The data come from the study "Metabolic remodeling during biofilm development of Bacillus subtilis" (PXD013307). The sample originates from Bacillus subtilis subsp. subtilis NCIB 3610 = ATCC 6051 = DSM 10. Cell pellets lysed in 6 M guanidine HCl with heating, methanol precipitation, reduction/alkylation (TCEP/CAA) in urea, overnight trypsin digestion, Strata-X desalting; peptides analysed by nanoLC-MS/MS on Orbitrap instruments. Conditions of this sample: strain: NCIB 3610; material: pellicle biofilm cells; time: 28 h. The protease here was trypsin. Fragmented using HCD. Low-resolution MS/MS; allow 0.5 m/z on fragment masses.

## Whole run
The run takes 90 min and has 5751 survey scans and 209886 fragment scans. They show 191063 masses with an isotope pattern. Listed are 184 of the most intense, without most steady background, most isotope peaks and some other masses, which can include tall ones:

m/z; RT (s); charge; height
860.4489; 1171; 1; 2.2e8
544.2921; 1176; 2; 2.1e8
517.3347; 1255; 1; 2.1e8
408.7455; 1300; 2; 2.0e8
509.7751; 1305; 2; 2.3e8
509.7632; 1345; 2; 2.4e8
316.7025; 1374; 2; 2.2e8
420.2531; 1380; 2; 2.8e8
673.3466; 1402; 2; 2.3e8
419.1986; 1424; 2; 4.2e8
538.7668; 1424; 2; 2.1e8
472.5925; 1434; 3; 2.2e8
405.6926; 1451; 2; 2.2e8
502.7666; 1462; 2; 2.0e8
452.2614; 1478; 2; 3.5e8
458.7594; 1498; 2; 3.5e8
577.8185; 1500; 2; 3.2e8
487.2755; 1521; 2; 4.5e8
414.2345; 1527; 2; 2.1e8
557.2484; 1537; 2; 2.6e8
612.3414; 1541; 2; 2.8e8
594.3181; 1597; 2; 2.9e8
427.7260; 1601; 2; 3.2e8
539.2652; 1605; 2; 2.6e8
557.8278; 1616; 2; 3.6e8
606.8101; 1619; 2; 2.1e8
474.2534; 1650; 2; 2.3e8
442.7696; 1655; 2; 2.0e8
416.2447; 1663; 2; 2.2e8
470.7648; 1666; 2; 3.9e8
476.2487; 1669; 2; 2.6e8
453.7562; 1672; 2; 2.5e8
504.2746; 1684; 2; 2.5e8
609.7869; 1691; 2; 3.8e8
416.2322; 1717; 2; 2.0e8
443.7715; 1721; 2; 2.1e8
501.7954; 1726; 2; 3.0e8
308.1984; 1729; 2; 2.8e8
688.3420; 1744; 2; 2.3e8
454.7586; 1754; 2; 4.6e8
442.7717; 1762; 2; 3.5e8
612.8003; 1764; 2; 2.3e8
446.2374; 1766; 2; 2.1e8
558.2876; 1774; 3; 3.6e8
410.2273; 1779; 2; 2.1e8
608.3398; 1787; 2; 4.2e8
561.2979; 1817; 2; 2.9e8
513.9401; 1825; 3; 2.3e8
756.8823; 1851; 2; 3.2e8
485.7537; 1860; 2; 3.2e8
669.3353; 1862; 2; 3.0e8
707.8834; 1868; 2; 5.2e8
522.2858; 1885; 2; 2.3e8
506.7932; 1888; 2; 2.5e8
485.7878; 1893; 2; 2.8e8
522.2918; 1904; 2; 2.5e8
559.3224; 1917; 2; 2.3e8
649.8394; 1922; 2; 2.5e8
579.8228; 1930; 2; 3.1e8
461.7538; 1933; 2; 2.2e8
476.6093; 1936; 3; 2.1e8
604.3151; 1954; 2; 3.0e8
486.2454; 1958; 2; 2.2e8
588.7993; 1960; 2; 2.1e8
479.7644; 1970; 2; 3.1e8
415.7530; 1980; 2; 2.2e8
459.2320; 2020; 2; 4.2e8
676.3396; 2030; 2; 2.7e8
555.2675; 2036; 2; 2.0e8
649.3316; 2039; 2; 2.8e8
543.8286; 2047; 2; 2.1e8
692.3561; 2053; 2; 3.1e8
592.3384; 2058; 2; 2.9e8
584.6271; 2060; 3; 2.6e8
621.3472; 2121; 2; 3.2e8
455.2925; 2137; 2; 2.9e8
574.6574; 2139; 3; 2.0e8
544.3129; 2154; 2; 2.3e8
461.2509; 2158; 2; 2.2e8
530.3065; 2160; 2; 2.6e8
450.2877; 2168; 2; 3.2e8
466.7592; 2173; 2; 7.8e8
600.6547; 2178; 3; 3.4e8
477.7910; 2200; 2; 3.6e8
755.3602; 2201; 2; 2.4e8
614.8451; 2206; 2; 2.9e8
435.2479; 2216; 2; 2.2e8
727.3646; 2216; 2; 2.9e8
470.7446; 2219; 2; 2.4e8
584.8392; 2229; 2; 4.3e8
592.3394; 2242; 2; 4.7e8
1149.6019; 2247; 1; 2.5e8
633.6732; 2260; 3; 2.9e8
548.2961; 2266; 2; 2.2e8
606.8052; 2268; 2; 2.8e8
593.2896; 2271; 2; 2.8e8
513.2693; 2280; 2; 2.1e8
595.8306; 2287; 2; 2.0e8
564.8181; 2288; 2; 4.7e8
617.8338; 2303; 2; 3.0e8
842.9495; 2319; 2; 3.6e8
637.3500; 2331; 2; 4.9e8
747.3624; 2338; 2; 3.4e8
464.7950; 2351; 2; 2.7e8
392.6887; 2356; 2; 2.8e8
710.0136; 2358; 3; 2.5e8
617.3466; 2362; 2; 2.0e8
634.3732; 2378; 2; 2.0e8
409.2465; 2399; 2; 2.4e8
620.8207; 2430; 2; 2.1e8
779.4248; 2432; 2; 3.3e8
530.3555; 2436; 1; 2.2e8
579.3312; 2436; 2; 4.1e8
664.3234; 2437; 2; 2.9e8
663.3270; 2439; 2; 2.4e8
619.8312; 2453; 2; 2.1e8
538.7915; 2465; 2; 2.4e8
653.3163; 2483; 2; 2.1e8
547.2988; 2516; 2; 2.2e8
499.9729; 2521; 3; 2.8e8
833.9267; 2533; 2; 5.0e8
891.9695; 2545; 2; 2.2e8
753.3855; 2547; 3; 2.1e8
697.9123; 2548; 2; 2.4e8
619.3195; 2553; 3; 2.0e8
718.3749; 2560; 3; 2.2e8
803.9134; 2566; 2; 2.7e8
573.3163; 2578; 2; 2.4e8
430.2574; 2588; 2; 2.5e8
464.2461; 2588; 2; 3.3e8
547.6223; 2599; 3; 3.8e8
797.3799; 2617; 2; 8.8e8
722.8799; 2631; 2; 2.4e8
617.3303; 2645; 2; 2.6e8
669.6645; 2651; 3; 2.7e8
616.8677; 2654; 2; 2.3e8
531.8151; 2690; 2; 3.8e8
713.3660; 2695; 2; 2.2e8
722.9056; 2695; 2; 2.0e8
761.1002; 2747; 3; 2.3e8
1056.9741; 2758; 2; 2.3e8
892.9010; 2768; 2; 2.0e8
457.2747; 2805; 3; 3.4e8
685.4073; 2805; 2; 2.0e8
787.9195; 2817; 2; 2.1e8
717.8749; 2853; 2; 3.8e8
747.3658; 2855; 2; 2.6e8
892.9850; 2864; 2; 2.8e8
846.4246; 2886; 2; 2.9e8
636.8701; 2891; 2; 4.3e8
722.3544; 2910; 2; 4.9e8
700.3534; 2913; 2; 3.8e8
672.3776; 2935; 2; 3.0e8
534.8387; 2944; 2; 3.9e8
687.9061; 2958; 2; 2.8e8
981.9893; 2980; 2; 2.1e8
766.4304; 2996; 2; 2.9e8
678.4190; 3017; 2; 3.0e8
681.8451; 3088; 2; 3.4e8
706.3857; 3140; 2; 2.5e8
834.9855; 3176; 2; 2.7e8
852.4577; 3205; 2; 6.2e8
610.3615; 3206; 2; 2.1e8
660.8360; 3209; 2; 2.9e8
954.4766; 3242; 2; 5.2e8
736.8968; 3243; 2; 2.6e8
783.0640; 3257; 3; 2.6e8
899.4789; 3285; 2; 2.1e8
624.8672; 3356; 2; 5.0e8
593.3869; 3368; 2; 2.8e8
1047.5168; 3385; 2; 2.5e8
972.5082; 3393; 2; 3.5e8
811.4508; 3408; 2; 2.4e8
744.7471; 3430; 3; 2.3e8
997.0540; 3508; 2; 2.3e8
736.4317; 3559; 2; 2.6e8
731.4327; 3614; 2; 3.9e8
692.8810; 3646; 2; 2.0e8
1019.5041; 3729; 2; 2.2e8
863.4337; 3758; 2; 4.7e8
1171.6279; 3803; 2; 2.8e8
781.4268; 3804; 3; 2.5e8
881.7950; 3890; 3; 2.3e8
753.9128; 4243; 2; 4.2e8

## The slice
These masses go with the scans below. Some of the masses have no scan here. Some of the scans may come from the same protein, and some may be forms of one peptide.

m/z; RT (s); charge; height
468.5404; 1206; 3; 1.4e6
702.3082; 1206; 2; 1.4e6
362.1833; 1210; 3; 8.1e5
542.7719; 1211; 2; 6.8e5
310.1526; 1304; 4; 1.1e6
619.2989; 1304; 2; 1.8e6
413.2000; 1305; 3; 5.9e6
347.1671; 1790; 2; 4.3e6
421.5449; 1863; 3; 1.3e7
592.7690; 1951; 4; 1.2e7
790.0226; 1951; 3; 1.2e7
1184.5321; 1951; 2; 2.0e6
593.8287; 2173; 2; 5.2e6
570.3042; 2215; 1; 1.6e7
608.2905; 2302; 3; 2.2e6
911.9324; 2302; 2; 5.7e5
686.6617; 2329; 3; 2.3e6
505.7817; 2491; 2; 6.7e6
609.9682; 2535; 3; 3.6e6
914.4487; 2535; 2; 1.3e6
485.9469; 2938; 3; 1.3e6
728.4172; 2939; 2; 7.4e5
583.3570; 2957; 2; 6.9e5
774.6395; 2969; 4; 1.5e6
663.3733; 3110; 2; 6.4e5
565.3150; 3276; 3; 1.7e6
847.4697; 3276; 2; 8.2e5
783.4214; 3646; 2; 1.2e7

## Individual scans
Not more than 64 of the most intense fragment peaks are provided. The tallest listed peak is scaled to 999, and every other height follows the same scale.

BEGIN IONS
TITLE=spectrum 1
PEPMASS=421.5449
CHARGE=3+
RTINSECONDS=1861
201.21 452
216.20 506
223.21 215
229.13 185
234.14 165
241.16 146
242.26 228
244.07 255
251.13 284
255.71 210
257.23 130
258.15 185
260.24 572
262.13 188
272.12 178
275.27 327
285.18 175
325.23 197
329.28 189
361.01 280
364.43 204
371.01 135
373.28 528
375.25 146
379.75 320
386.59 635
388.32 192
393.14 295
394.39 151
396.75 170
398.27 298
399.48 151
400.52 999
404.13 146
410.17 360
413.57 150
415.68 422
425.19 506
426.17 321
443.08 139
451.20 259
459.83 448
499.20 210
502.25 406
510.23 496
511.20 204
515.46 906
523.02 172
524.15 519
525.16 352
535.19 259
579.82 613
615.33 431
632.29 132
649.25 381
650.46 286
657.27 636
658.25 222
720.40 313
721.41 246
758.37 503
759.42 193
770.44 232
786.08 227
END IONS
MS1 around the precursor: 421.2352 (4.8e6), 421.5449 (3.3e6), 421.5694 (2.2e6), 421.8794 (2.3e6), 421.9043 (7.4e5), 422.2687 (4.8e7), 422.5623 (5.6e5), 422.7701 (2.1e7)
Marked peaks:
260.24  y2 +LK
373.28  y3 +I
510.23  y4 +H
657.27  y5 +F
329.28  y5^2
758.37  y6 +T
379.75  y6^2
459.83  y7^2 +C(+57.02)
524.15  y8^2 +E
216.20  b2 +SQ
502.25  b8^2
415.68  precursor-H2O^3
511.20  y4 13C
658.25  y5 13C
759.42  y6 13C
Candidates, best first:
  SQEC(+57.02)TFHILK 0.99
Protein: Asparagine synthetase [glutamine-hydrolyzing] 2 (asnH, P42113)

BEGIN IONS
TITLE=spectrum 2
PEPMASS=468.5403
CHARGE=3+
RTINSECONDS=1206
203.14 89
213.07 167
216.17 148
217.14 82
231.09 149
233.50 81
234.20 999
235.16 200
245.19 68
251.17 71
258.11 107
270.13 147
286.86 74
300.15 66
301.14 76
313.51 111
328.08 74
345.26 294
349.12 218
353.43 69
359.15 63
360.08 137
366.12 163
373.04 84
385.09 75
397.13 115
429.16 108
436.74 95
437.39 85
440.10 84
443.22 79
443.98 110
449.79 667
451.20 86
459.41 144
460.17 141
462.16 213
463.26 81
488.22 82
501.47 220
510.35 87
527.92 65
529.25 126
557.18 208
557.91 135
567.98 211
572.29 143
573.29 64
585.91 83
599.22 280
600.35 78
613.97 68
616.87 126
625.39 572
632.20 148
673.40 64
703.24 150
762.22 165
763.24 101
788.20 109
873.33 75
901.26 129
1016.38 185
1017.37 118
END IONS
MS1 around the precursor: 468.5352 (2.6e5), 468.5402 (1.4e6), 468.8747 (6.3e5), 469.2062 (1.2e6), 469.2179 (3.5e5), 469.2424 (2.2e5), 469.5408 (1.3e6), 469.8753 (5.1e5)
Marked peaks:
234.20  y2 +SK
349.12  y3 +D
462.16  y4 +I
599.22  y5 +H
300.15  y5^2
762.22  y6 +Y
510.35  y8^2 +EQ
567.98  y9^2 +D
625.39  y10^2 +D
449.79  y11^3 +P
270.13  b3 +GPD
385.09  b4 +D
585.91  b10^2
216.17  y2-H2O
873.33  y7-NH3
463.26  y4 13C
600.35  y5 13C
763.24  y6 13C
Candidates, best first:
  GPDDEQYHIDSK 0.99
Protein: Asparagine synthetase [glutamine-hydrolyzing] 2 (asnH, P42113)

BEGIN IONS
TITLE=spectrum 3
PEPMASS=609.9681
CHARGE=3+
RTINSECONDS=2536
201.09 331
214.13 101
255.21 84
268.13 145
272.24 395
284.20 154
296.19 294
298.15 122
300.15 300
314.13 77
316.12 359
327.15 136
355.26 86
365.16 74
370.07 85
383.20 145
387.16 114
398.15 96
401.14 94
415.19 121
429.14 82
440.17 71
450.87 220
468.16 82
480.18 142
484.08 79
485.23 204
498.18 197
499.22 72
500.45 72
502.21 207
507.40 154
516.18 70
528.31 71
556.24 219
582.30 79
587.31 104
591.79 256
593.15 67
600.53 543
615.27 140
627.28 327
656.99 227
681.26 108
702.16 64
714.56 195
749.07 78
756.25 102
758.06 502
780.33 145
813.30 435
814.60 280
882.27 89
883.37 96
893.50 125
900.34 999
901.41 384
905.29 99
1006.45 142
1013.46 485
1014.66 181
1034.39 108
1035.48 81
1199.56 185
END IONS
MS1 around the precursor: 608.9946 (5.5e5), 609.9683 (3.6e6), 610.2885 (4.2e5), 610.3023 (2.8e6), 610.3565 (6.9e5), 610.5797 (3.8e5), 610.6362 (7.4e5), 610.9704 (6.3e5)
Marked peaks:
284.20  y2 +HK
398.15  y3 +N
485.23  y4 +S
556.24  y5 +A
627.28  y6 +A
756.25  y7 +E
813.30  y8 +G
272.24  y8^3
900.34  y9 +S
450.87  y9^2
1013.46  y10 +L
507.40  y10^2
1199.56  y11 +W
600.53  y11^2
656.99  y12^2 +I
714.56  y13^2 +D
758.06  y14^2 +S
814.60  y15^2 +L
201.09  b2 +EA
314.13  b3 +L
401.14  b4 +S
516.18  b5 +D
468.16  y4-NH3
883.37  y9-NH3
749.07  y14-H2O^2
296.19  b3-H2O
383.20  b4-H2O
498.18  b5-H2O or y10-H2O^2
901.41  y9 13C
Candidates, best first:
  EALSDIWLSGEAASNHK 0.99
Protein: Asparagine synthetase [glutamine-hydrolyzing] 2 (asnH, P42113)

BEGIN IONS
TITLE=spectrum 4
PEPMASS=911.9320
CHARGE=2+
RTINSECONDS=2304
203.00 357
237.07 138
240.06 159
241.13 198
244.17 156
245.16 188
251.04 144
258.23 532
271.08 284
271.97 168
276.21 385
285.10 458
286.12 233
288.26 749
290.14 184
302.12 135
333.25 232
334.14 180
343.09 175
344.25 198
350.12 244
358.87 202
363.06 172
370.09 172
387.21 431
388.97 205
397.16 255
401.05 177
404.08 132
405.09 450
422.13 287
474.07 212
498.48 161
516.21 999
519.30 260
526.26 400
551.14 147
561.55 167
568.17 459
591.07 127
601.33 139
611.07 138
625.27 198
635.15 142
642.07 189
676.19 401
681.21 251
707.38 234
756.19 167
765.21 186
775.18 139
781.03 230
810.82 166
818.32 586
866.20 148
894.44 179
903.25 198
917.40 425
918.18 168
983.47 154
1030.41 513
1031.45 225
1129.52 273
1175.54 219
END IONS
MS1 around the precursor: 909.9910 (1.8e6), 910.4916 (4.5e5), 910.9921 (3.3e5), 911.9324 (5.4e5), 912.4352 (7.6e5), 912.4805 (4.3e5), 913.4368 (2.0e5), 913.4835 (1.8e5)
Marked peaks:
276.21  y2 +EK
568.17  y4 +YE
681.21  y5 +L
818.32  y6 +H
917.40  y7 +V
1030.41  y8 +I
516.21  y8^2
1129.52  y9 +V
810.82  y13^2
203.00  b2 +TT
290.14  b3 +S
551.14  y4-NH3
676.19  b6-H2O
775.18  b7-H2O
405.09  y3 or b4
1031.45  y8 13C
Candidates, best first:
  TTSDC(+57.02)EVIVHLYEEK 0.99
Protein: Asparagine synthetase [glutamine-hydrolyzing] 2 (asnH, P42113)

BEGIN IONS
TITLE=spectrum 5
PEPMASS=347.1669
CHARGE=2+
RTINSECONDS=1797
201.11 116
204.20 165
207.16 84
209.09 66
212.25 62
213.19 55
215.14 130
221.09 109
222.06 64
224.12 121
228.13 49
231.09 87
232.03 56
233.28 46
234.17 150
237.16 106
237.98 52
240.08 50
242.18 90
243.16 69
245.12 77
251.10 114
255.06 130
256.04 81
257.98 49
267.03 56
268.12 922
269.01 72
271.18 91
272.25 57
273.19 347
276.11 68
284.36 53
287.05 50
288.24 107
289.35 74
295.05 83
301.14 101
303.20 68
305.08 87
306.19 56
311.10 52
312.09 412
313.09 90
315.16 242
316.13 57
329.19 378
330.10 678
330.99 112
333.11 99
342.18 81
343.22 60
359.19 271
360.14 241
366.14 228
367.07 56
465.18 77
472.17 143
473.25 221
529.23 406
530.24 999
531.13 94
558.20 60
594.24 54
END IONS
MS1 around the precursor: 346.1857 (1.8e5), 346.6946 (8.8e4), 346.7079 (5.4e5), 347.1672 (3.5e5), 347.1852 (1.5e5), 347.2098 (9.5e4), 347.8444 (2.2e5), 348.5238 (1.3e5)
Marked peaks: no ion series assigned
Candidates, best first: unknown

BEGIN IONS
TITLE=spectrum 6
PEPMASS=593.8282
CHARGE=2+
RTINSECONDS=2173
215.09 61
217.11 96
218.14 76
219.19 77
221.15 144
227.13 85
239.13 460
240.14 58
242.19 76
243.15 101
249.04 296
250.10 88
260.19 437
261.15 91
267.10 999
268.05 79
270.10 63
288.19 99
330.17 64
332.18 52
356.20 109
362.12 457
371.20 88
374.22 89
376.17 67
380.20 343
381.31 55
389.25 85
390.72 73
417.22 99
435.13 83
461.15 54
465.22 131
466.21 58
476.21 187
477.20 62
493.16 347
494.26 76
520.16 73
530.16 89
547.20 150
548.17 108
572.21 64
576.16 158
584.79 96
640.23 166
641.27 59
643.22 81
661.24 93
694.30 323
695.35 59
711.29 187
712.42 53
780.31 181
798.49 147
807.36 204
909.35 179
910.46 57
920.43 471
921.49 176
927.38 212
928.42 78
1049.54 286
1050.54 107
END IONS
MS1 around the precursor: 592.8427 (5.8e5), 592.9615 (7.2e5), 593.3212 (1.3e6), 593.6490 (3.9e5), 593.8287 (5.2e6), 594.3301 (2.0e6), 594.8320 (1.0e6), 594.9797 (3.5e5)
Marked peaks:
260.19  y2 +IK
389.25  y3 +E
476.21  y4 +S
547.20  y5 +A
694.30  y6 +F
807.36  y7 +I
920.43  y8 +L
1049.54  y9 +E
267.10  b2 +HE
380.20  b3 +L
493.16  b4 +I
640.23  b5 +F
711.29  b6 +A
356.20  b6^2
798.49  b7 +S
927.38  b8 +E
242.19  y2-H2O
243.15  y2-NH3
371.20  y3-H2O
249.04  b2-H2O
362.12  b3-H2O
780.31  b7-H2O
909.35  b8-H2O
239.13  a2
465.22  a4
584.79  precursor-H2O^2
381.31  b3 13C
477.20  y4 13C
494.26  b4 13C
641.27  b5 13C
695.35  y6 13C
712.42  b6 13C
910.46  b8-H2O 13C
921.49  y8 13C
928.42  b8 13C
1050.54  y9 13C
Candidates, best first:
  HELIFASEIK 0.99
Protein: Asparagine synthetase [glutamine-hydrolyzing] 2 (asnH, P42113)

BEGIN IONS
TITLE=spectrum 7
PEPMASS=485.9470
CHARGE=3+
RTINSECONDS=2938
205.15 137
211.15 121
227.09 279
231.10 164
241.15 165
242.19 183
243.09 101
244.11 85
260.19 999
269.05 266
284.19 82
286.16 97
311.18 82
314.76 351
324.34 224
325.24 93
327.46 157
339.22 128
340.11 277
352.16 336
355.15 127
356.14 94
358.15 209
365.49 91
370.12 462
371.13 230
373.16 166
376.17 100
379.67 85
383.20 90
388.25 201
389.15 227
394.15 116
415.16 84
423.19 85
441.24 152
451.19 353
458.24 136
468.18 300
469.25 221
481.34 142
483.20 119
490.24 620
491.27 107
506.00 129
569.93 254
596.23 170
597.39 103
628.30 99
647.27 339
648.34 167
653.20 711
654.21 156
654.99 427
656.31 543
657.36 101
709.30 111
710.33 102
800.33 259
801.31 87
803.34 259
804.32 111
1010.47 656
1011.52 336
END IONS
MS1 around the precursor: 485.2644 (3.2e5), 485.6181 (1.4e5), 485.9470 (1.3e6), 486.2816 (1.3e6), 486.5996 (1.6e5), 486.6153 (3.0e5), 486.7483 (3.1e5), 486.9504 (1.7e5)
Marked peaks:
260.19  y2 +LK
389.15  y3 +E
490.24  y4 +T
653.20  y5 +Y
800.33  y6 +F
1010.47  y8 +PL
506.00  y8^2
569.93  y9^2 +K
654.99  y11^2 +GI
205.15  b2 +FG
656.31  b6
803.34  b7 +F
491.27  y4 13C
654.21  y5 13C
657.36  b6 13C
801.31  y6 13C
804.32  b7 13C
1011.52  y8 13C
Candidates, best first:
  FGIKPLFYTELK 0.99
Protein: Asparagine synthetase [glutamine-hydrolyzing] 2 (asnH, P42113)

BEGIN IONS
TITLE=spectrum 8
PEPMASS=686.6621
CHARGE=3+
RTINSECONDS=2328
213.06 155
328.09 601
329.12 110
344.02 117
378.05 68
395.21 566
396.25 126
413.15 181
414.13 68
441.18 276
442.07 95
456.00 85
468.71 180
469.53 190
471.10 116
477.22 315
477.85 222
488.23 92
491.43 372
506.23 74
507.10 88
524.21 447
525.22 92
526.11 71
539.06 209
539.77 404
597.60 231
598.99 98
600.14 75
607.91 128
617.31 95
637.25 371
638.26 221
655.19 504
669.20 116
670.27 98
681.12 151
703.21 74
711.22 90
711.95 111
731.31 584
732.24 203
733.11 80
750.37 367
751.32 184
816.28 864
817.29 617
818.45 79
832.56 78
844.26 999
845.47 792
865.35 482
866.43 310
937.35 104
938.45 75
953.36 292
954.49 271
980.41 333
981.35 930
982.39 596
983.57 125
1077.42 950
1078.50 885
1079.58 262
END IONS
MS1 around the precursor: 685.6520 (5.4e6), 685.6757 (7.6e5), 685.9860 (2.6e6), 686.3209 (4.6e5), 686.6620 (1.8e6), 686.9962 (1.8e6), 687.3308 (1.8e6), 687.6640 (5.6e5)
Marked peaks:
395.21  y3 +GYR
524.21  y4 +E
637.25  y5 +I
750.37  y6 +L
865.35  y7 +D
980.41  y8 +D
1077.42  y9 +P
607.91  y10^2 +H
488.23  b4
617.31  b5 +E
731.31  b6 +N
844.26  b7 +L
981.35  b8 +H
491.43  b8^2
328.09  b8^3
597.60  b10^2 +PD
655.19  b11^2 +D
711.22  b12^2 +L
832.56  b14^2 +IE
378.05  y3-NH3
506.23  y4-H2O
471.10  b4-NH3
703.21  a6
396.25  y3 13C
525.22  y4 13C
732.24  b6 13C
751.32  y6 13C
866.43  y7 13C
982.39  b8 13C
Candidates, best first:
  (-17.03)-QGYRENLHPDDLIEGYR 0.99
Protein: Asparagine synthetase [glutamine-hydrolyzing] 2 (asnH, P42113)

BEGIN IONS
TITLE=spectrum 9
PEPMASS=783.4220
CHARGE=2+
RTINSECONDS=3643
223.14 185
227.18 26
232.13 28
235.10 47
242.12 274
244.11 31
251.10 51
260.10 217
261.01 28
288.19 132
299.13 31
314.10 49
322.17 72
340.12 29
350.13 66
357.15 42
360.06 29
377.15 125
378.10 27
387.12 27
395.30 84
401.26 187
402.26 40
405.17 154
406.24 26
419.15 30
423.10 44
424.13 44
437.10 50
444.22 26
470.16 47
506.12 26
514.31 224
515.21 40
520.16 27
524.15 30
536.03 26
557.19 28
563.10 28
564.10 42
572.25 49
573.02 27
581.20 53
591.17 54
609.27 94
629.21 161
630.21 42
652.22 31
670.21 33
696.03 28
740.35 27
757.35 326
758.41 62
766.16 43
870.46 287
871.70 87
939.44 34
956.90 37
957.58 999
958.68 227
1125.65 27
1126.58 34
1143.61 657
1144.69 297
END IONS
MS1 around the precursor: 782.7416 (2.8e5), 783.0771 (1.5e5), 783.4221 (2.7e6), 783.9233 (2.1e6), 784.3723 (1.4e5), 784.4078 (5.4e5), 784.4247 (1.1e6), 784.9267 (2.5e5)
Marked peaks:
288.19  y2 +LR
401.26  y3 +L
514.31  y4 +I
629.21  y5 +D
757.35  y6 +Q
870.46  y7 +L
957.58  y8 +S
1143.61  y9 +W
260.10  b3 +TAS
423.10  b4 +Y
609.27  b5 +W
740.35  y6-NH3
939.44  y8-H2O
1125.65  y9-H2O
1126.58  y9-NH3
242.12  b3-H2O
405.17  b4-H2O
591.17  b5-H2O
232.13  a3
395.30  a4
581.20  a5
402.26  y3 13C
406.24  b4-H2O 13C
515.21  y4 13C
630.21  y5 13C
758.41  y6 13C
958.68  y8 13C
1144.69  y9 13C
Candidates, best first:
  TASYWSLQDILLR 0.99
Protein: Asparagine synthetase [glutamine-hydrolyzing] 2 (asnH, P42113)

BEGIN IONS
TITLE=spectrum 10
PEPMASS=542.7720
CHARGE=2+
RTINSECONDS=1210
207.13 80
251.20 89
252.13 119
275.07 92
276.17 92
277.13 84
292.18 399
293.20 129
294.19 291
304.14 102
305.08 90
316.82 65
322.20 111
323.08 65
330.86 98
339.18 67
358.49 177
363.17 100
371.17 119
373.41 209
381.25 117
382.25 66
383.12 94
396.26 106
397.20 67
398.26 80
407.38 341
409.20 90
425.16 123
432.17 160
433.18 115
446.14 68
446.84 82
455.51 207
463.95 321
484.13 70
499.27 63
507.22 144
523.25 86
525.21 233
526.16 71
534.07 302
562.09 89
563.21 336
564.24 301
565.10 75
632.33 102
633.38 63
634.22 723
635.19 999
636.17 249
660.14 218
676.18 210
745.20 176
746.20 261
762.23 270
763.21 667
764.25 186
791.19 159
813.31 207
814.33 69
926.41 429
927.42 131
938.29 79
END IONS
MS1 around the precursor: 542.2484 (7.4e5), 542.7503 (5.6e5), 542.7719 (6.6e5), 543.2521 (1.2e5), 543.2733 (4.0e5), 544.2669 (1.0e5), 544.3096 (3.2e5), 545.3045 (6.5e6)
Marked peaks:
294.19  y2 +FK
425.16  y3 +M
562.09  y4 +H
676.18  y5 +N
813.31  y6 +H
407.38  y6^2
926.41  y7 +L
463.95  y7^2
507.22  y8^2 +S
409.20  b4
523.25  b5 +N
660.14  b6 +H
791.19  b7 +M
938.29  b8 +F
534.07  precursor-H2O^2
814.33  y6 13C
927.42  y7 13C
Candidates, best first:
  ASLHNHMFK 0.99
Protein: Asparagine synthetase [glutamine-hydrolyzing] 2 (asnH, P42113)

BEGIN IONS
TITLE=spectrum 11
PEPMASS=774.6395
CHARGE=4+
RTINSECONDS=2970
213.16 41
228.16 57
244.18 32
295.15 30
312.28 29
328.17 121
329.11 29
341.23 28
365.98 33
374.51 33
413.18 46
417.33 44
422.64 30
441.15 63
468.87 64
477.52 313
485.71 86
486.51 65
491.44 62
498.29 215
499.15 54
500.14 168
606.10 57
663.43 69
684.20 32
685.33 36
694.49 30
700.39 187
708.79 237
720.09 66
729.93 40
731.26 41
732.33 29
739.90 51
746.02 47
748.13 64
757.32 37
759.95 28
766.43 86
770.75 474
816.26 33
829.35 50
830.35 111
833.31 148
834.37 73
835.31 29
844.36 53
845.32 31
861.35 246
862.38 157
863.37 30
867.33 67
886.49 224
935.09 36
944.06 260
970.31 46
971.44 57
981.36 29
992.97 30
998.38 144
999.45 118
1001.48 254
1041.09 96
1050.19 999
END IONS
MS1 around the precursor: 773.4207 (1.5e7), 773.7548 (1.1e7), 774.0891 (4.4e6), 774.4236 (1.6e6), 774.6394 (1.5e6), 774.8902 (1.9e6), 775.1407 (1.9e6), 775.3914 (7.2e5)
Marked peaks:
312.28  y2 +HR
498.29  y4 +SV
684.20  y6 +AD
708.79  y12^2
829.35  y14^2 +IE
1001.48  y17^2 +DDL
700.39  y18^3 +P
861.35  b7
998.38  b8 +H
500.14  b8^2
295.15  y2-NH3
731.26  b6-NH3
844.36  b7-NH3
981.36  b8-NH3
833.31  a7
499.15  y4 13C
845.32  b7-NH3 13C
862.38  b7 13C
Candidates, best first:
  QGYRENLHPDDLIEGYRELLADSVHR 0.90
Protein: Asparagine synthetase [glutamine-hydrolyzing] 2 (asnH, P42113)

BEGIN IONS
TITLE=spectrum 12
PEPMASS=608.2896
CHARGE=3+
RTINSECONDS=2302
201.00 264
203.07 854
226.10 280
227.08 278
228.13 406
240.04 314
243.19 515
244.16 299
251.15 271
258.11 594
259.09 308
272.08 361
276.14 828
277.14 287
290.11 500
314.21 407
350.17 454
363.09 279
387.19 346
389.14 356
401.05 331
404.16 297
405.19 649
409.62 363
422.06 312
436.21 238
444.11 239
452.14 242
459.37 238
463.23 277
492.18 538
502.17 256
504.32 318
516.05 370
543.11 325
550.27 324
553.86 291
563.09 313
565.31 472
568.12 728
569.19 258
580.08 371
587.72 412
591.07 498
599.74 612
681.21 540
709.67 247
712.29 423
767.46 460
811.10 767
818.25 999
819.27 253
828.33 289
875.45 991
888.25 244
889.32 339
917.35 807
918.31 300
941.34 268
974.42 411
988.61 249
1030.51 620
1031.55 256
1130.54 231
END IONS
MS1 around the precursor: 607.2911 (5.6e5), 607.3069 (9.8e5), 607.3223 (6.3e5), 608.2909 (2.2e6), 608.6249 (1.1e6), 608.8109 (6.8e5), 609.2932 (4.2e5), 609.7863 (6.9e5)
Same neutral mass as scan 4, at another charge and at about the same time. The peaks in common include that scan's y2, y4, y5, y6, y7, y8, y8^2 and y13^2.
Marked peaks:
276.14  y2 +EK
568.12  y4 +YE
681.21  y5 +L
818.25  y6 +H
917.35  y7 +V
459.37  y7^2
1030.51  y8 +I
516.05  y8^2
767.46  y12^2
811.10  y13^2 +S
203.07  b2 +TT
290.11  b3 +S
888.25  b8-H2O
405.19  y3 or b4
565.31  y9^2 or b5
709.67  y11^2 or b12^2
569.19  y4 13C
819.27  y6 13C
918.31  y7 13C
1031.55  y8 13C
Candidates, best first:
  TTSDC(+57.02)EVIVHLYEEK 0.99
Protein: Asparagine synthetase [glutamine-hydrolyzing] 2 (asnH, P42113)

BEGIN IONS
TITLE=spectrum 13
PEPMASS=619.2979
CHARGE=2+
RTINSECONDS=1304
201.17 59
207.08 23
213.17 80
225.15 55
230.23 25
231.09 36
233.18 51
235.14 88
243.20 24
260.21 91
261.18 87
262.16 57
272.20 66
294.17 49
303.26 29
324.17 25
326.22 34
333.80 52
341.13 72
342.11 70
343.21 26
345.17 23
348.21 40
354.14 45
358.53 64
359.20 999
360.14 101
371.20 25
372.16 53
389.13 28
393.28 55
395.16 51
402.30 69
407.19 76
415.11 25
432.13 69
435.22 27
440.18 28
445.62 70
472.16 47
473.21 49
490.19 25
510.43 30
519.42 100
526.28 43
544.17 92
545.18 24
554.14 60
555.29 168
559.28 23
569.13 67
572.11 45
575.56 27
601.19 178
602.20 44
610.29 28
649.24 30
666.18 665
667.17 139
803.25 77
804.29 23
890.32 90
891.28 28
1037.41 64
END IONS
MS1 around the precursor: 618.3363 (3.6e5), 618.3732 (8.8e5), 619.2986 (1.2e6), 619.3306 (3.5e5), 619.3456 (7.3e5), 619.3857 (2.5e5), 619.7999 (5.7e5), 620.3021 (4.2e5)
Marked peaks:
272.20  y2 +PR
432.13  y3 +C(+57.02)
569.13  y4 +H
666.18  y5 +P
803.25  y6 +H
890.32  y7 +S
445.62  y7^2
1037.41  y8 +F
519.42  y8^2
201.17  b2 +SL
348.21  b3 +F
435.22  b4 +S
572.11  b5 +H
415.11  y3-NH3
649.24  y5-NH3
554.14  b5-H2O
407.19  a4
544.17  a5
667.17  y5 13C
804.29  y6 13C
891.28  y7 13C
Candidates, best first:
  SLFSHPHC(+57.02)PR 0.99
Protein: Asparagine synthetase [glutamine-hydrolyzing] 2 (asnH, P42113)

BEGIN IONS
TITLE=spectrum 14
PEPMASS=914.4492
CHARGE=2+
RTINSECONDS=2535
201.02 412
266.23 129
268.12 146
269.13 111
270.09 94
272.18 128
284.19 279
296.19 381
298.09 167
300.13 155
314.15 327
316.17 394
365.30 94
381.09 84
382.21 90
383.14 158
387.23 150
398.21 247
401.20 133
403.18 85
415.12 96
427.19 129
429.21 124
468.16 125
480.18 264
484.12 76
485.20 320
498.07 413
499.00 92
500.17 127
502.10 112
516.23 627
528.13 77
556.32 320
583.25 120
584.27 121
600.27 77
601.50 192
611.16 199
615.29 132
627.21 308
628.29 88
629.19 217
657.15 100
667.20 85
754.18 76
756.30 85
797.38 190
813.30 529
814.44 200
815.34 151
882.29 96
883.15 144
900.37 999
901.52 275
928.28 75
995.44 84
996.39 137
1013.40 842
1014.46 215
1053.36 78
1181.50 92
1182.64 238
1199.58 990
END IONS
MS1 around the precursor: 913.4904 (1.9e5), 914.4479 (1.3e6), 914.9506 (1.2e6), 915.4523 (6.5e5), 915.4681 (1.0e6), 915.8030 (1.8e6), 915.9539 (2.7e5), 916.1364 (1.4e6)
Same neutral mass as scan 3, in a different charge state and at about the same time. The peaks in common include scan 3's y5, y6, y7, y8, y9, y10, y11 and y11^2.
Marked peaks:
284.19  y2 +HK
398.21  y3 +N
485.20  y4 +S
556.32  y5 +A
627.21  y6 +A
756.30  y7 +E
813.30  y8 +G
900.37  y9 +S
1013.40  y10 +L
1199.58  y11 +W
600.27  y11^2
201.02  b2 +EA
314.15  b3 +L
401.20  b4 +S
516.23  b5 +D
629.19  b6 +I
815.34  b7 +W
928.28  b8 +L
468.16  y4-NH3
995.44  y10-H2O
996.39  y10-NH3
1181.50  y11-H2O
296.19  b3-H2O
383.14  b4-H2O
611.16  b6-H2O
797.38  b7-H2O
628.29  y6 13C
814.44  y8 13C
901.52  y9 13C
1014.46  y10 13C
Candidates, best first:
  EALSDIWLSGEAASNHK 0.99
Protein: Asparagine synthetase [glutamine-hydrolyzing] 2 (asnH, P42113)

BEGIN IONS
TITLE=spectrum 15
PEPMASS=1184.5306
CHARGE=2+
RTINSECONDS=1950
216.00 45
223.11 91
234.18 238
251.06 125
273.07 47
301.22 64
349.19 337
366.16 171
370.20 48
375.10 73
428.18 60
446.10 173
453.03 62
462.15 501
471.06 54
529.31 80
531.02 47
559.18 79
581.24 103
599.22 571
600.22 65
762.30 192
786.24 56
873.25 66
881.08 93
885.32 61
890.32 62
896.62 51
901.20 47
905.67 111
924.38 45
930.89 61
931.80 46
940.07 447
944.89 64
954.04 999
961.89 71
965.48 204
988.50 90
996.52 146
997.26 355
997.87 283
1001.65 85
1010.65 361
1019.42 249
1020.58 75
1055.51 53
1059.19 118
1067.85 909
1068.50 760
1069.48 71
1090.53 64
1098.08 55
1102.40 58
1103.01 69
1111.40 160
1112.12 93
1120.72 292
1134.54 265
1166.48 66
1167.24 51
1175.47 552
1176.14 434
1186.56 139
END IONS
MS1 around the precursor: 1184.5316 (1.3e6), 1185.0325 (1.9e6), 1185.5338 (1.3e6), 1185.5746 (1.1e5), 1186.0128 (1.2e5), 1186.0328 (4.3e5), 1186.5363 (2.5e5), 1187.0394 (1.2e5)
Compared with scan 2, the neutral mass is about 964.45 Da heavier. Recurring here: that scan's y2, y3, y4, y5 and y6. Shifted by that mass, divided by the ion's charge: scan 2's b10^2 to 1067.85 (b19^2 here).
Marked peaks:
234.18  y2 +SK
349.19  y3 +D
462.15  y4 +I
599.22  y5 +H
762.30  y6 +Y
890.32  y7 +Q
1019.42  y8 +E
1134.54  y9 +D
905.67  y15^2
961.89  y16^2 +I
997.26  y17^2 +A
1090.53  y19^2 +AD
375.10  b4
446.10  b5 +A
559.18  b6 +I
965.48  b9 +SYR
954.04  b17^2
1010.65  b18^2 +I
1067.85  b19^2 +D
1111.40  b20^2 +S
216.00  y2-H2O
581.24  y5-H2O
988.50  y17-H2O^2
428.18  b5-H2O
1102.40  b11-NH3
1175.47  precursor-H2O^2
600.22  y5 13C
1020.58  y8 13C
Candidates, best first:
  GMADAISYRGPDDEQYHIDSK 0.99
Protein: Asparagine synthetase [glutamine-hydrolyzing] 2 (asnH, P42113)

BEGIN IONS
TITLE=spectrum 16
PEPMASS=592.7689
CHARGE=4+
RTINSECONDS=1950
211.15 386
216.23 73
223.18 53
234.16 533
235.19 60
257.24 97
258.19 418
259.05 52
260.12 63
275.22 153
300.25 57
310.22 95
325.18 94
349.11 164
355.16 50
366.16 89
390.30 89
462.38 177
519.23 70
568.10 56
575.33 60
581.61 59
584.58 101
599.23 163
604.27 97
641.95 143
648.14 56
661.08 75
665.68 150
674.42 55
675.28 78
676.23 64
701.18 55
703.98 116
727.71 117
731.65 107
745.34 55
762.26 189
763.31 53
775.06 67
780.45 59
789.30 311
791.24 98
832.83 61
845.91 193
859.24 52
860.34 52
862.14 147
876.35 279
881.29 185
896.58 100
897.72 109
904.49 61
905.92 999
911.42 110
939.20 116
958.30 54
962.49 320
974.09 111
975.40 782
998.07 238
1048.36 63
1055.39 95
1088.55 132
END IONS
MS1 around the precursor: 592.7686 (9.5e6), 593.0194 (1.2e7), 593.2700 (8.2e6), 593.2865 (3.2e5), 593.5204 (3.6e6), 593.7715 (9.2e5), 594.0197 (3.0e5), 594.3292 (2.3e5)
The same neutral mass as scan 15, at another charge and at about the same time. The peaks in common include that scan's y2, y3, y4, y5 and y6.
Marked peaks:
234.16  y2 +SK
349.11  y3 +D
462.38  y4 +I
599.23  y5 +H
300.25  y5^2
762.26  y6 +Y
780.45  y13^2
862.14  y14^2 +Y
604.27  y15^3 +S
641.95  y16^3 +I
1055.39  y18^2 +DA
703.98  y18^3
260.12  b3 +GMA
675.28  b13^2
216.23  y2-H2O
745.34  y6-NH3
896.58  y15-H2O^2
791.24  b8-H2O
876.35  b16-H2O^2
763.31  y6 13C
Candidates, best first:
  GMADAISYRGPDDEQYHIDSK 0.99
Protein: Asparagine synthetase [glutamine-hydrolyzing] 2 (asnH, P42113)

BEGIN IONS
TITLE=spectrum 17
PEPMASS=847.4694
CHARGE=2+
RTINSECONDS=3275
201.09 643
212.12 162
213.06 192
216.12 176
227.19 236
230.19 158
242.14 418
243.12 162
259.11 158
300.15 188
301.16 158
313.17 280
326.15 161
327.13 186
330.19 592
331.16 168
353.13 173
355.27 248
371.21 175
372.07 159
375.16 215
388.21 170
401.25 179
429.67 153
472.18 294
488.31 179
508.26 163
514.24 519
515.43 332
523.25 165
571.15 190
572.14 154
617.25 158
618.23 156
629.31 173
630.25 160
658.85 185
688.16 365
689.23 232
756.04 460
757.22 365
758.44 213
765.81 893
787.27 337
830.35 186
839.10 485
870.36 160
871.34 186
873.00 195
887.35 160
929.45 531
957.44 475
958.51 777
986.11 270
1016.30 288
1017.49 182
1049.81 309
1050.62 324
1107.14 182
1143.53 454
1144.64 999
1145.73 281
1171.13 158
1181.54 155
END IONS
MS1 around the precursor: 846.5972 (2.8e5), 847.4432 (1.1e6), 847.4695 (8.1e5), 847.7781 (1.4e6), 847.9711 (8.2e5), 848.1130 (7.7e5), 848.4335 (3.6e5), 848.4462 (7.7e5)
Against scan 9, this peptide measures about 128.09 Da heavier. Recurring here: that scan's y3, y4, y5, y7, y8 and y9. Moved by the same mass: scan 9's b3 to 388.21 (b4 here).
Marked peaks:
401.25  y3 +LLR
514.24  y4 +I
629.31  y5 +D
870.36  y7 +LQ
957.44  y8 +S
1143.53  y9 +W
230.19  b2 +KT
388.21  b4 +AS
212.12  b2-H2O
213.06  b2-NH3
371.21  b4-NH3
523.25  a5
Candidates, best first:
  KTASYWSLQDILLR 0.99
Protein: Asparagine synthetase [glutamine-hydrolyzing] 2 (asnH, P42113)

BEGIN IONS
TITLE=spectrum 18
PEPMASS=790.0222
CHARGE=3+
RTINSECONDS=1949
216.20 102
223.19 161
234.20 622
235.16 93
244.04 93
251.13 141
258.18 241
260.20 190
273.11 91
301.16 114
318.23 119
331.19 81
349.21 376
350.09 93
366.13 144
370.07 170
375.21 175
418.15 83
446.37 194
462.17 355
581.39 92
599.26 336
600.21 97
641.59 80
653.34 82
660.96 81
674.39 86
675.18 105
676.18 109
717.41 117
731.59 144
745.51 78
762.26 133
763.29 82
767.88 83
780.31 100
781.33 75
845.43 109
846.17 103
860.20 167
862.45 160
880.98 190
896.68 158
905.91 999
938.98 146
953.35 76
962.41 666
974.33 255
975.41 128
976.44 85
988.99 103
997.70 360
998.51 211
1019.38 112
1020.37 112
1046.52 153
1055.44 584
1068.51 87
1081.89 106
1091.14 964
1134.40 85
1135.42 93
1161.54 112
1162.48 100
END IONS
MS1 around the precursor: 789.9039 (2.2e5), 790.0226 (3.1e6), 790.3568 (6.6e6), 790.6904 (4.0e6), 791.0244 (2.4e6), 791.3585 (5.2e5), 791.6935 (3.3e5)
Same neutral mass as scan 16, at another charge and at about the same time. The peaks in common include scan 16's b3, y2, y3, y4, y5, y13^2, y16^3 and y18^2.
Marked peaks:
234.20  y2 +SK
349.21  y3 +D
462.17  y4 +I
599.26  y5 +H
1019.38  y8 +EQY
780.31  y13^2
962.41  y16^2 +ISY
641.59  y16^3
997.70  y17^2 +A
1055.44  y18^2 +D
260.20  b3 +GMA
375.21  b4 +D
216.20  y2-H2O
331.19  y3-H2O
581.39  y5-H2O
745.51  y6-NH3
350.09  y3 13C
600.21  y5 13C
Candidates, best first:
  GMADAISYRGPDDEQYHIDSK 0.99
Protein: Asparagine synthetase [glutamine-hydrolyzing] 2 (asnH, P42113)

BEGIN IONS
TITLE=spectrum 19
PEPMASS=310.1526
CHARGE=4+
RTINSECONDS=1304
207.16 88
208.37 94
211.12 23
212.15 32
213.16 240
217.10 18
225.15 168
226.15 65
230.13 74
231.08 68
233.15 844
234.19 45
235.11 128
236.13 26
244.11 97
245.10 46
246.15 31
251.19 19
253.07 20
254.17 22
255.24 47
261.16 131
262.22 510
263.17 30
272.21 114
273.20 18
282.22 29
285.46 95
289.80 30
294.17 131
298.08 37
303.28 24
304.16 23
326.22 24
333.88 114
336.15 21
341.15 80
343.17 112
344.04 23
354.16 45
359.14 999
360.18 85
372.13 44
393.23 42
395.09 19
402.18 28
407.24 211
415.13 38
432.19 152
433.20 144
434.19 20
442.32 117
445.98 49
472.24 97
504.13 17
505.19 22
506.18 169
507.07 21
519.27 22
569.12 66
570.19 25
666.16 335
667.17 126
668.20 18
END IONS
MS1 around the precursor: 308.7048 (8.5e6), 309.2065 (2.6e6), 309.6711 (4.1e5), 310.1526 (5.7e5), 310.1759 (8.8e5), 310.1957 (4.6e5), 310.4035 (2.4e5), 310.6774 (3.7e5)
The same neutral mass as scan 13, at another charge and at about the same time. Recurring here: that scan's y2, y3, y4, y5 and y8^2.
Marked peaks:
272.21  y2 +PR
432.19  y3 +C(+57.02)
569.12  y4 +H
666.16  y5 +P
333.88  y5^2
519.27  y8^2 +FSH
407.24  a4
570.19  y4 13C
667.17  y5 13C
Candidates, best first:
  SLFSHPHC(+57.02)PR 0.90
Protein: Asparagine synthetase [glutamine-hydrolyzing] 2 (asnH, P42113)

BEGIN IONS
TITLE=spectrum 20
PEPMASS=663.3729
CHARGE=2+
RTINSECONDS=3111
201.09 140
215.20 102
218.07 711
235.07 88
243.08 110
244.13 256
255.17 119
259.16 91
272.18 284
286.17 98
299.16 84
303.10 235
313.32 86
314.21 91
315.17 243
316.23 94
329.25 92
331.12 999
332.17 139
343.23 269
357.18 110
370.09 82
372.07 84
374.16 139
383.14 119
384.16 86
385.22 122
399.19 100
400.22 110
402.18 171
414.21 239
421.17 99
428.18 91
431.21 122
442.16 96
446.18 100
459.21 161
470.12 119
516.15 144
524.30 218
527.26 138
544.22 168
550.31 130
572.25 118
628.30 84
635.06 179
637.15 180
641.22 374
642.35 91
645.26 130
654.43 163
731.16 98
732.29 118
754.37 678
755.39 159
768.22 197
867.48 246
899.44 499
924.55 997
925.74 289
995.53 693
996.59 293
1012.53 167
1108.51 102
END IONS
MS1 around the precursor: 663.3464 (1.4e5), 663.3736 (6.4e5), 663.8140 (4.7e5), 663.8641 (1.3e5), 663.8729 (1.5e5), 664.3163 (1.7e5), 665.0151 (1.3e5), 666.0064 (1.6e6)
Marked peaks:
272.18  y2 +PR
343.23  y3 +A
414.21  y4 +A
527.26  y5 +L
641.22  y6 +N
754.37  y7 +I
867.48  y8 +I
924.55  y9 +G
995.53  y10 +A
218.07  b2 +C(+57.02)G
331.12  b3 +L
402.18  b4 +A
459.21  b5 +G
572.25  b6 +I
255.17  y2-NH3
303.10  a3
374.16  a4
431.21  a5
654.43  precursor-H2O^2
642.35  y6 13C
755.39  y7 13C
925.74  y9 13C
996.59  y10 13C
Candidates, best first:
  C(+57.02)GLAGIINLAAPR 0.99
Protein: Asparagine synthetase [glutamine-hydrolyzing] 2 (asnH, P42113)

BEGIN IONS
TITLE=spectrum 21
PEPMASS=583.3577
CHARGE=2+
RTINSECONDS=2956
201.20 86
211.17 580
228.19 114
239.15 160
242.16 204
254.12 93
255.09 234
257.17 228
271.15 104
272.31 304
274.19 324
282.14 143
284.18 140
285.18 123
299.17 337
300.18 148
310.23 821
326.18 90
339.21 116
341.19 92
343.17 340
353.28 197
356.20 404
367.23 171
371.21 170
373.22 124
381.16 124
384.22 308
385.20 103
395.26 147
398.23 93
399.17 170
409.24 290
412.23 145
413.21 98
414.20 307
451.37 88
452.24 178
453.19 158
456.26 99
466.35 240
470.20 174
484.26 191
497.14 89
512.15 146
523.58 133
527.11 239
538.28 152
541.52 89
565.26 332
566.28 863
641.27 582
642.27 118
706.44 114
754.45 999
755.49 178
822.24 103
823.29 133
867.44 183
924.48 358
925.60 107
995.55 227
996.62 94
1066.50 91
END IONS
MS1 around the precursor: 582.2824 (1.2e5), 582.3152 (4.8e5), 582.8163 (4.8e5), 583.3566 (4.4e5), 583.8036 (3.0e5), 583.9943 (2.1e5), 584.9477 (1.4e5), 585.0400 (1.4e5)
Against scan 20, the neutral mass is about 160.03 Da lighter. Recurring here: scan 20's y2, y3, y4, y6, y7, y8, y9 and y10. Shifted by that mass: that scan's b4 to 242.16 (b3 here), b5 to 299.17 (b4 here), b6 to 412.23 (b5 here).
Marked peaks:
272.31  y2 +PR
343.17  y3 +A
414.20  y4 +A
641.27  y6 +NL
754.45  y7 +I
867.44  y8 +I
924.48  y9 +G
995.55  y10 +A
242.16  b3 +GLA
299.17  b4 +G
412.23  b5 +I
254.12  y2-H2O
255.09  y2-NH3
326.18  y3-NH3
271.15  a4
384.22  a5
642.27  y6 13C
755.49  y7 13C
925.60  y9 13C
996.62  y10 13C
Candidates, best first:
  GLAGIINLAAPR 0.99
Protein: Asparagine synthetase [glutamine-hydrolyzing] 2 (asnH, P42113)

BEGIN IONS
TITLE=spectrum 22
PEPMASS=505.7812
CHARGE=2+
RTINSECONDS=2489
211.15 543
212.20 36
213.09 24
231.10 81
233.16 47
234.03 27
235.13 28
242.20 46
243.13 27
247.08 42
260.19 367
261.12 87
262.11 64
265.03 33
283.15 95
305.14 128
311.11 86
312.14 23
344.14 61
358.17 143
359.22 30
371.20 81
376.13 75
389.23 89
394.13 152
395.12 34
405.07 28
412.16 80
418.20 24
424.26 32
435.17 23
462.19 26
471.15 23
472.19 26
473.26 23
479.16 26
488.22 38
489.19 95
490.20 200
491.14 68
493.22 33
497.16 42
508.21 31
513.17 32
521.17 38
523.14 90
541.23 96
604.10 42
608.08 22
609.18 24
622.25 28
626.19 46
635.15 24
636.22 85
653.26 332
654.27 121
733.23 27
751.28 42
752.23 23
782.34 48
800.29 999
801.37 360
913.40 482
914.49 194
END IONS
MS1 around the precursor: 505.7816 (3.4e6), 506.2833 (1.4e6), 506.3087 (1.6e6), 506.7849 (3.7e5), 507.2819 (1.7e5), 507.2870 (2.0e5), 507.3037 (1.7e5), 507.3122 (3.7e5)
Compared with scan 7, the neutral mass is about 445.27 Da lighter. Recurring here: that scan's y2, y3, y4, y5 and y6. Moved by the same mass: that scan's b6 to 211.15 (b2 here), b7 to 358.17 (b3 here).
Marked peaks:
260.19  y2 +LK
389.23  y3 +E
490.20  y4 +T
653.26  y5 +Y
800.29  y6 +F
913.40  y7 +L
211.15  b2 +PL
358.17  b3 +F
521.17  b4 +Y
622.25  b5 +T
751.28  b6 +E
242.20  y2-H2O
371.20  y3-H2O
472.19  y4-H2O
636.22  y5-NH3
782.34  y6-H2O
733.23  b6-H2O
493.22  a4
359.22  b3 13C
491.14  y4 13C
654.27  y5 13C
752.23  b6 13C
801.37  y6 13C
914.49  y7 13C
Candidates, best first:
  PLFYTELK 0.99
Protein: Asparagine synthetase [glutamine-hydrolyzing] 2 (asnH, P42113)

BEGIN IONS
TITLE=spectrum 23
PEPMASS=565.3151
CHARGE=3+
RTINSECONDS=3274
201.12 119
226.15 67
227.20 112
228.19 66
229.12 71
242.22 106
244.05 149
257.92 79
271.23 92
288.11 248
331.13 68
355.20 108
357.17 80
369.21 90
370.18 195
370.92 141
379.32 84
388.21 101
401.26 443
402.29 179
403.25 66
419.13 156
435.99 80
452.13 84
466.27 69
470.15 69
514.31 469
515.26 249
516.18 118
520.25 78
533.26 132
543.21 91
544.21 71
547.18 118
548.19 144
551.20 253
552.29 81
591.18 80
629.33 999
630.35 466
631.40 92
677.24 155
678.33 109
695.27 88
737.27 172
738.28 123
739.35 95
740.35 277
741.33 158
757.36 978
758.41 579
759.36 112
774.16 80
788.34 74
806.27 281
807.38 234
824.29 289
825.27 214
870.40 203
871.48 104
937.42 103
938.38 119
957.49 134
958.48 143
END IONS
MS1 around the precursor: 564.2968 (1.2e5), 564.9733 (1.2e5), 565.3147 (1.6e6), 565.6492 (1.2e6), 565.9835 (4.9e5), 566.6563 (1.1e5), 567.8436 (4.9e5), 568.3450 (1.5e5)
The same neutral mass as scan 17, in a different charge state and at about the same time. Shared peaks include that scan's b4, y3, y4, y5, y7 and y8.
Marked peaks:
288.11  y2 +LR
401.26  y3 +L
201.12  y3^2
514.31  y4 +I
629.33  y5 +D
757.36  y6 +Q
379.32  y6^2
870.40  y7 +L
435.99  y7^2
957.49  y8 +S
388.21  b4
551.20  b5 +Y
737.27  b6 +W
369.21  b6^2
824.29  b7 +S
937.42  b8 +L
591.18  b10^2 +QD
740.35  y6-NH3
806.27  b7-H2O
533.26  b9^2 or b5-H2O
552.29  b5 13C
630.35  y5 13C
741.33  y6-NH3 13C
758.41  y6 13C
871.48  y7 13C
Candidates, best first:
  KTASYWSLQDILLR 0.99
Protein: Asparagine synthetase [glutamine-hydrolyzing] 2 (asnH, P42113)

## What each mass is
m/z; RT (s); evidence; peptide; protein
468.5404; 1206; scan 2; GPDDEQYHIDSK; asnH
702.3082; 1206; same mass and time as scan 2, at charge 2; GPDDEQYHIDSK; asnH
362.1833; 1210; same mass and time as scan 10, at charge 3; ASLHNHMFK; asnH
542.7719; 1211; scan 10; ASLHNHMFK; asnH
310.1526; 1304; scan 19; SLFSHPHC(+57.02)PR; asnH
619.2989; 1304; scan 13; SLFSHPHC(+57.02)PR; asnH
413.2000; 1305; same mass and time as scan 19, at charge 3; SLFSHPHC(+57.02)PR; asnH
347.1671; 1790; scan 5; unknown; -
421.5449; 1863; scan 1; SQEC(+57.02)TFHILK; asnH
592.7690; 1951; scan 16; GMADAISYRGPDDEQYHIDSK; asnH
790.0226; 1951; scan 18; GMADAISYRGPDDEQYHIDSK; asnH
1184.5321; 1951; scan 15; GMADAISYRGPDDEQYHIDSK; asnH
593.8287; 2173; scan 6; HELIFASEIK; asnH
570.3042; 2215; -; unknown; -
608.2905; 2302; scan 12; TTSDC(+57.02)EVIVHLYEEK; asnH
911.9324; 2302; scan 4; TTSDC(+57.02)EVIVHLYEEK; asnH
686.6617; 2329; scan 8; (-17.03)-QGYRENLHPDDLIEGYR; asnH
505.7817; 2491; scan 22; PLFYTELK; asnH
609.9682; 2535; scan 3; EALSDIWLSGEAASNHK; asnH
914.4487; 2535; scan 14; EALSDIWLSGEAASNHK; asnH
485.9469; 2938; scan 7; FGIKPLFYTELK; asnH
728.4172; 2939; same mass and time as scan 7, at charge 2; FGIKPLFYTELK; asnH
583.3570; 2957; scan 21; GLAGIINLAAPR; asnH
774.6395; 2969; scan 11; QGYRENLHPDDLIEGYRELLADSVHR; asnH
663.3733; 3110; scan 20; C(+57.02)GLAGIINLAAPR; asnH
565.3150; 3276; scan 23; KTASYWSLQDILLR; asnH
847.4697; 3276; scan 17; KTASYWSLQDILLR; asnH
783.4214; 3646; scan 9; TASYWSLQDILLR; asnH

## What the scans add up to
- Scans 1, 2, 3, 4, 6, 7, 8, 9, 10, 11, 12, 13, 14, 15, 16, 17, 18, 19, 20, 21, 22 and 23: 16 peptides of Asparagine synthetase [glutamine-hydrolyzing] 2 (asnH, P42113). These scans cover residues 2-45, 88-111, 142-173, 179-195 and 223-262 of its 747 residues.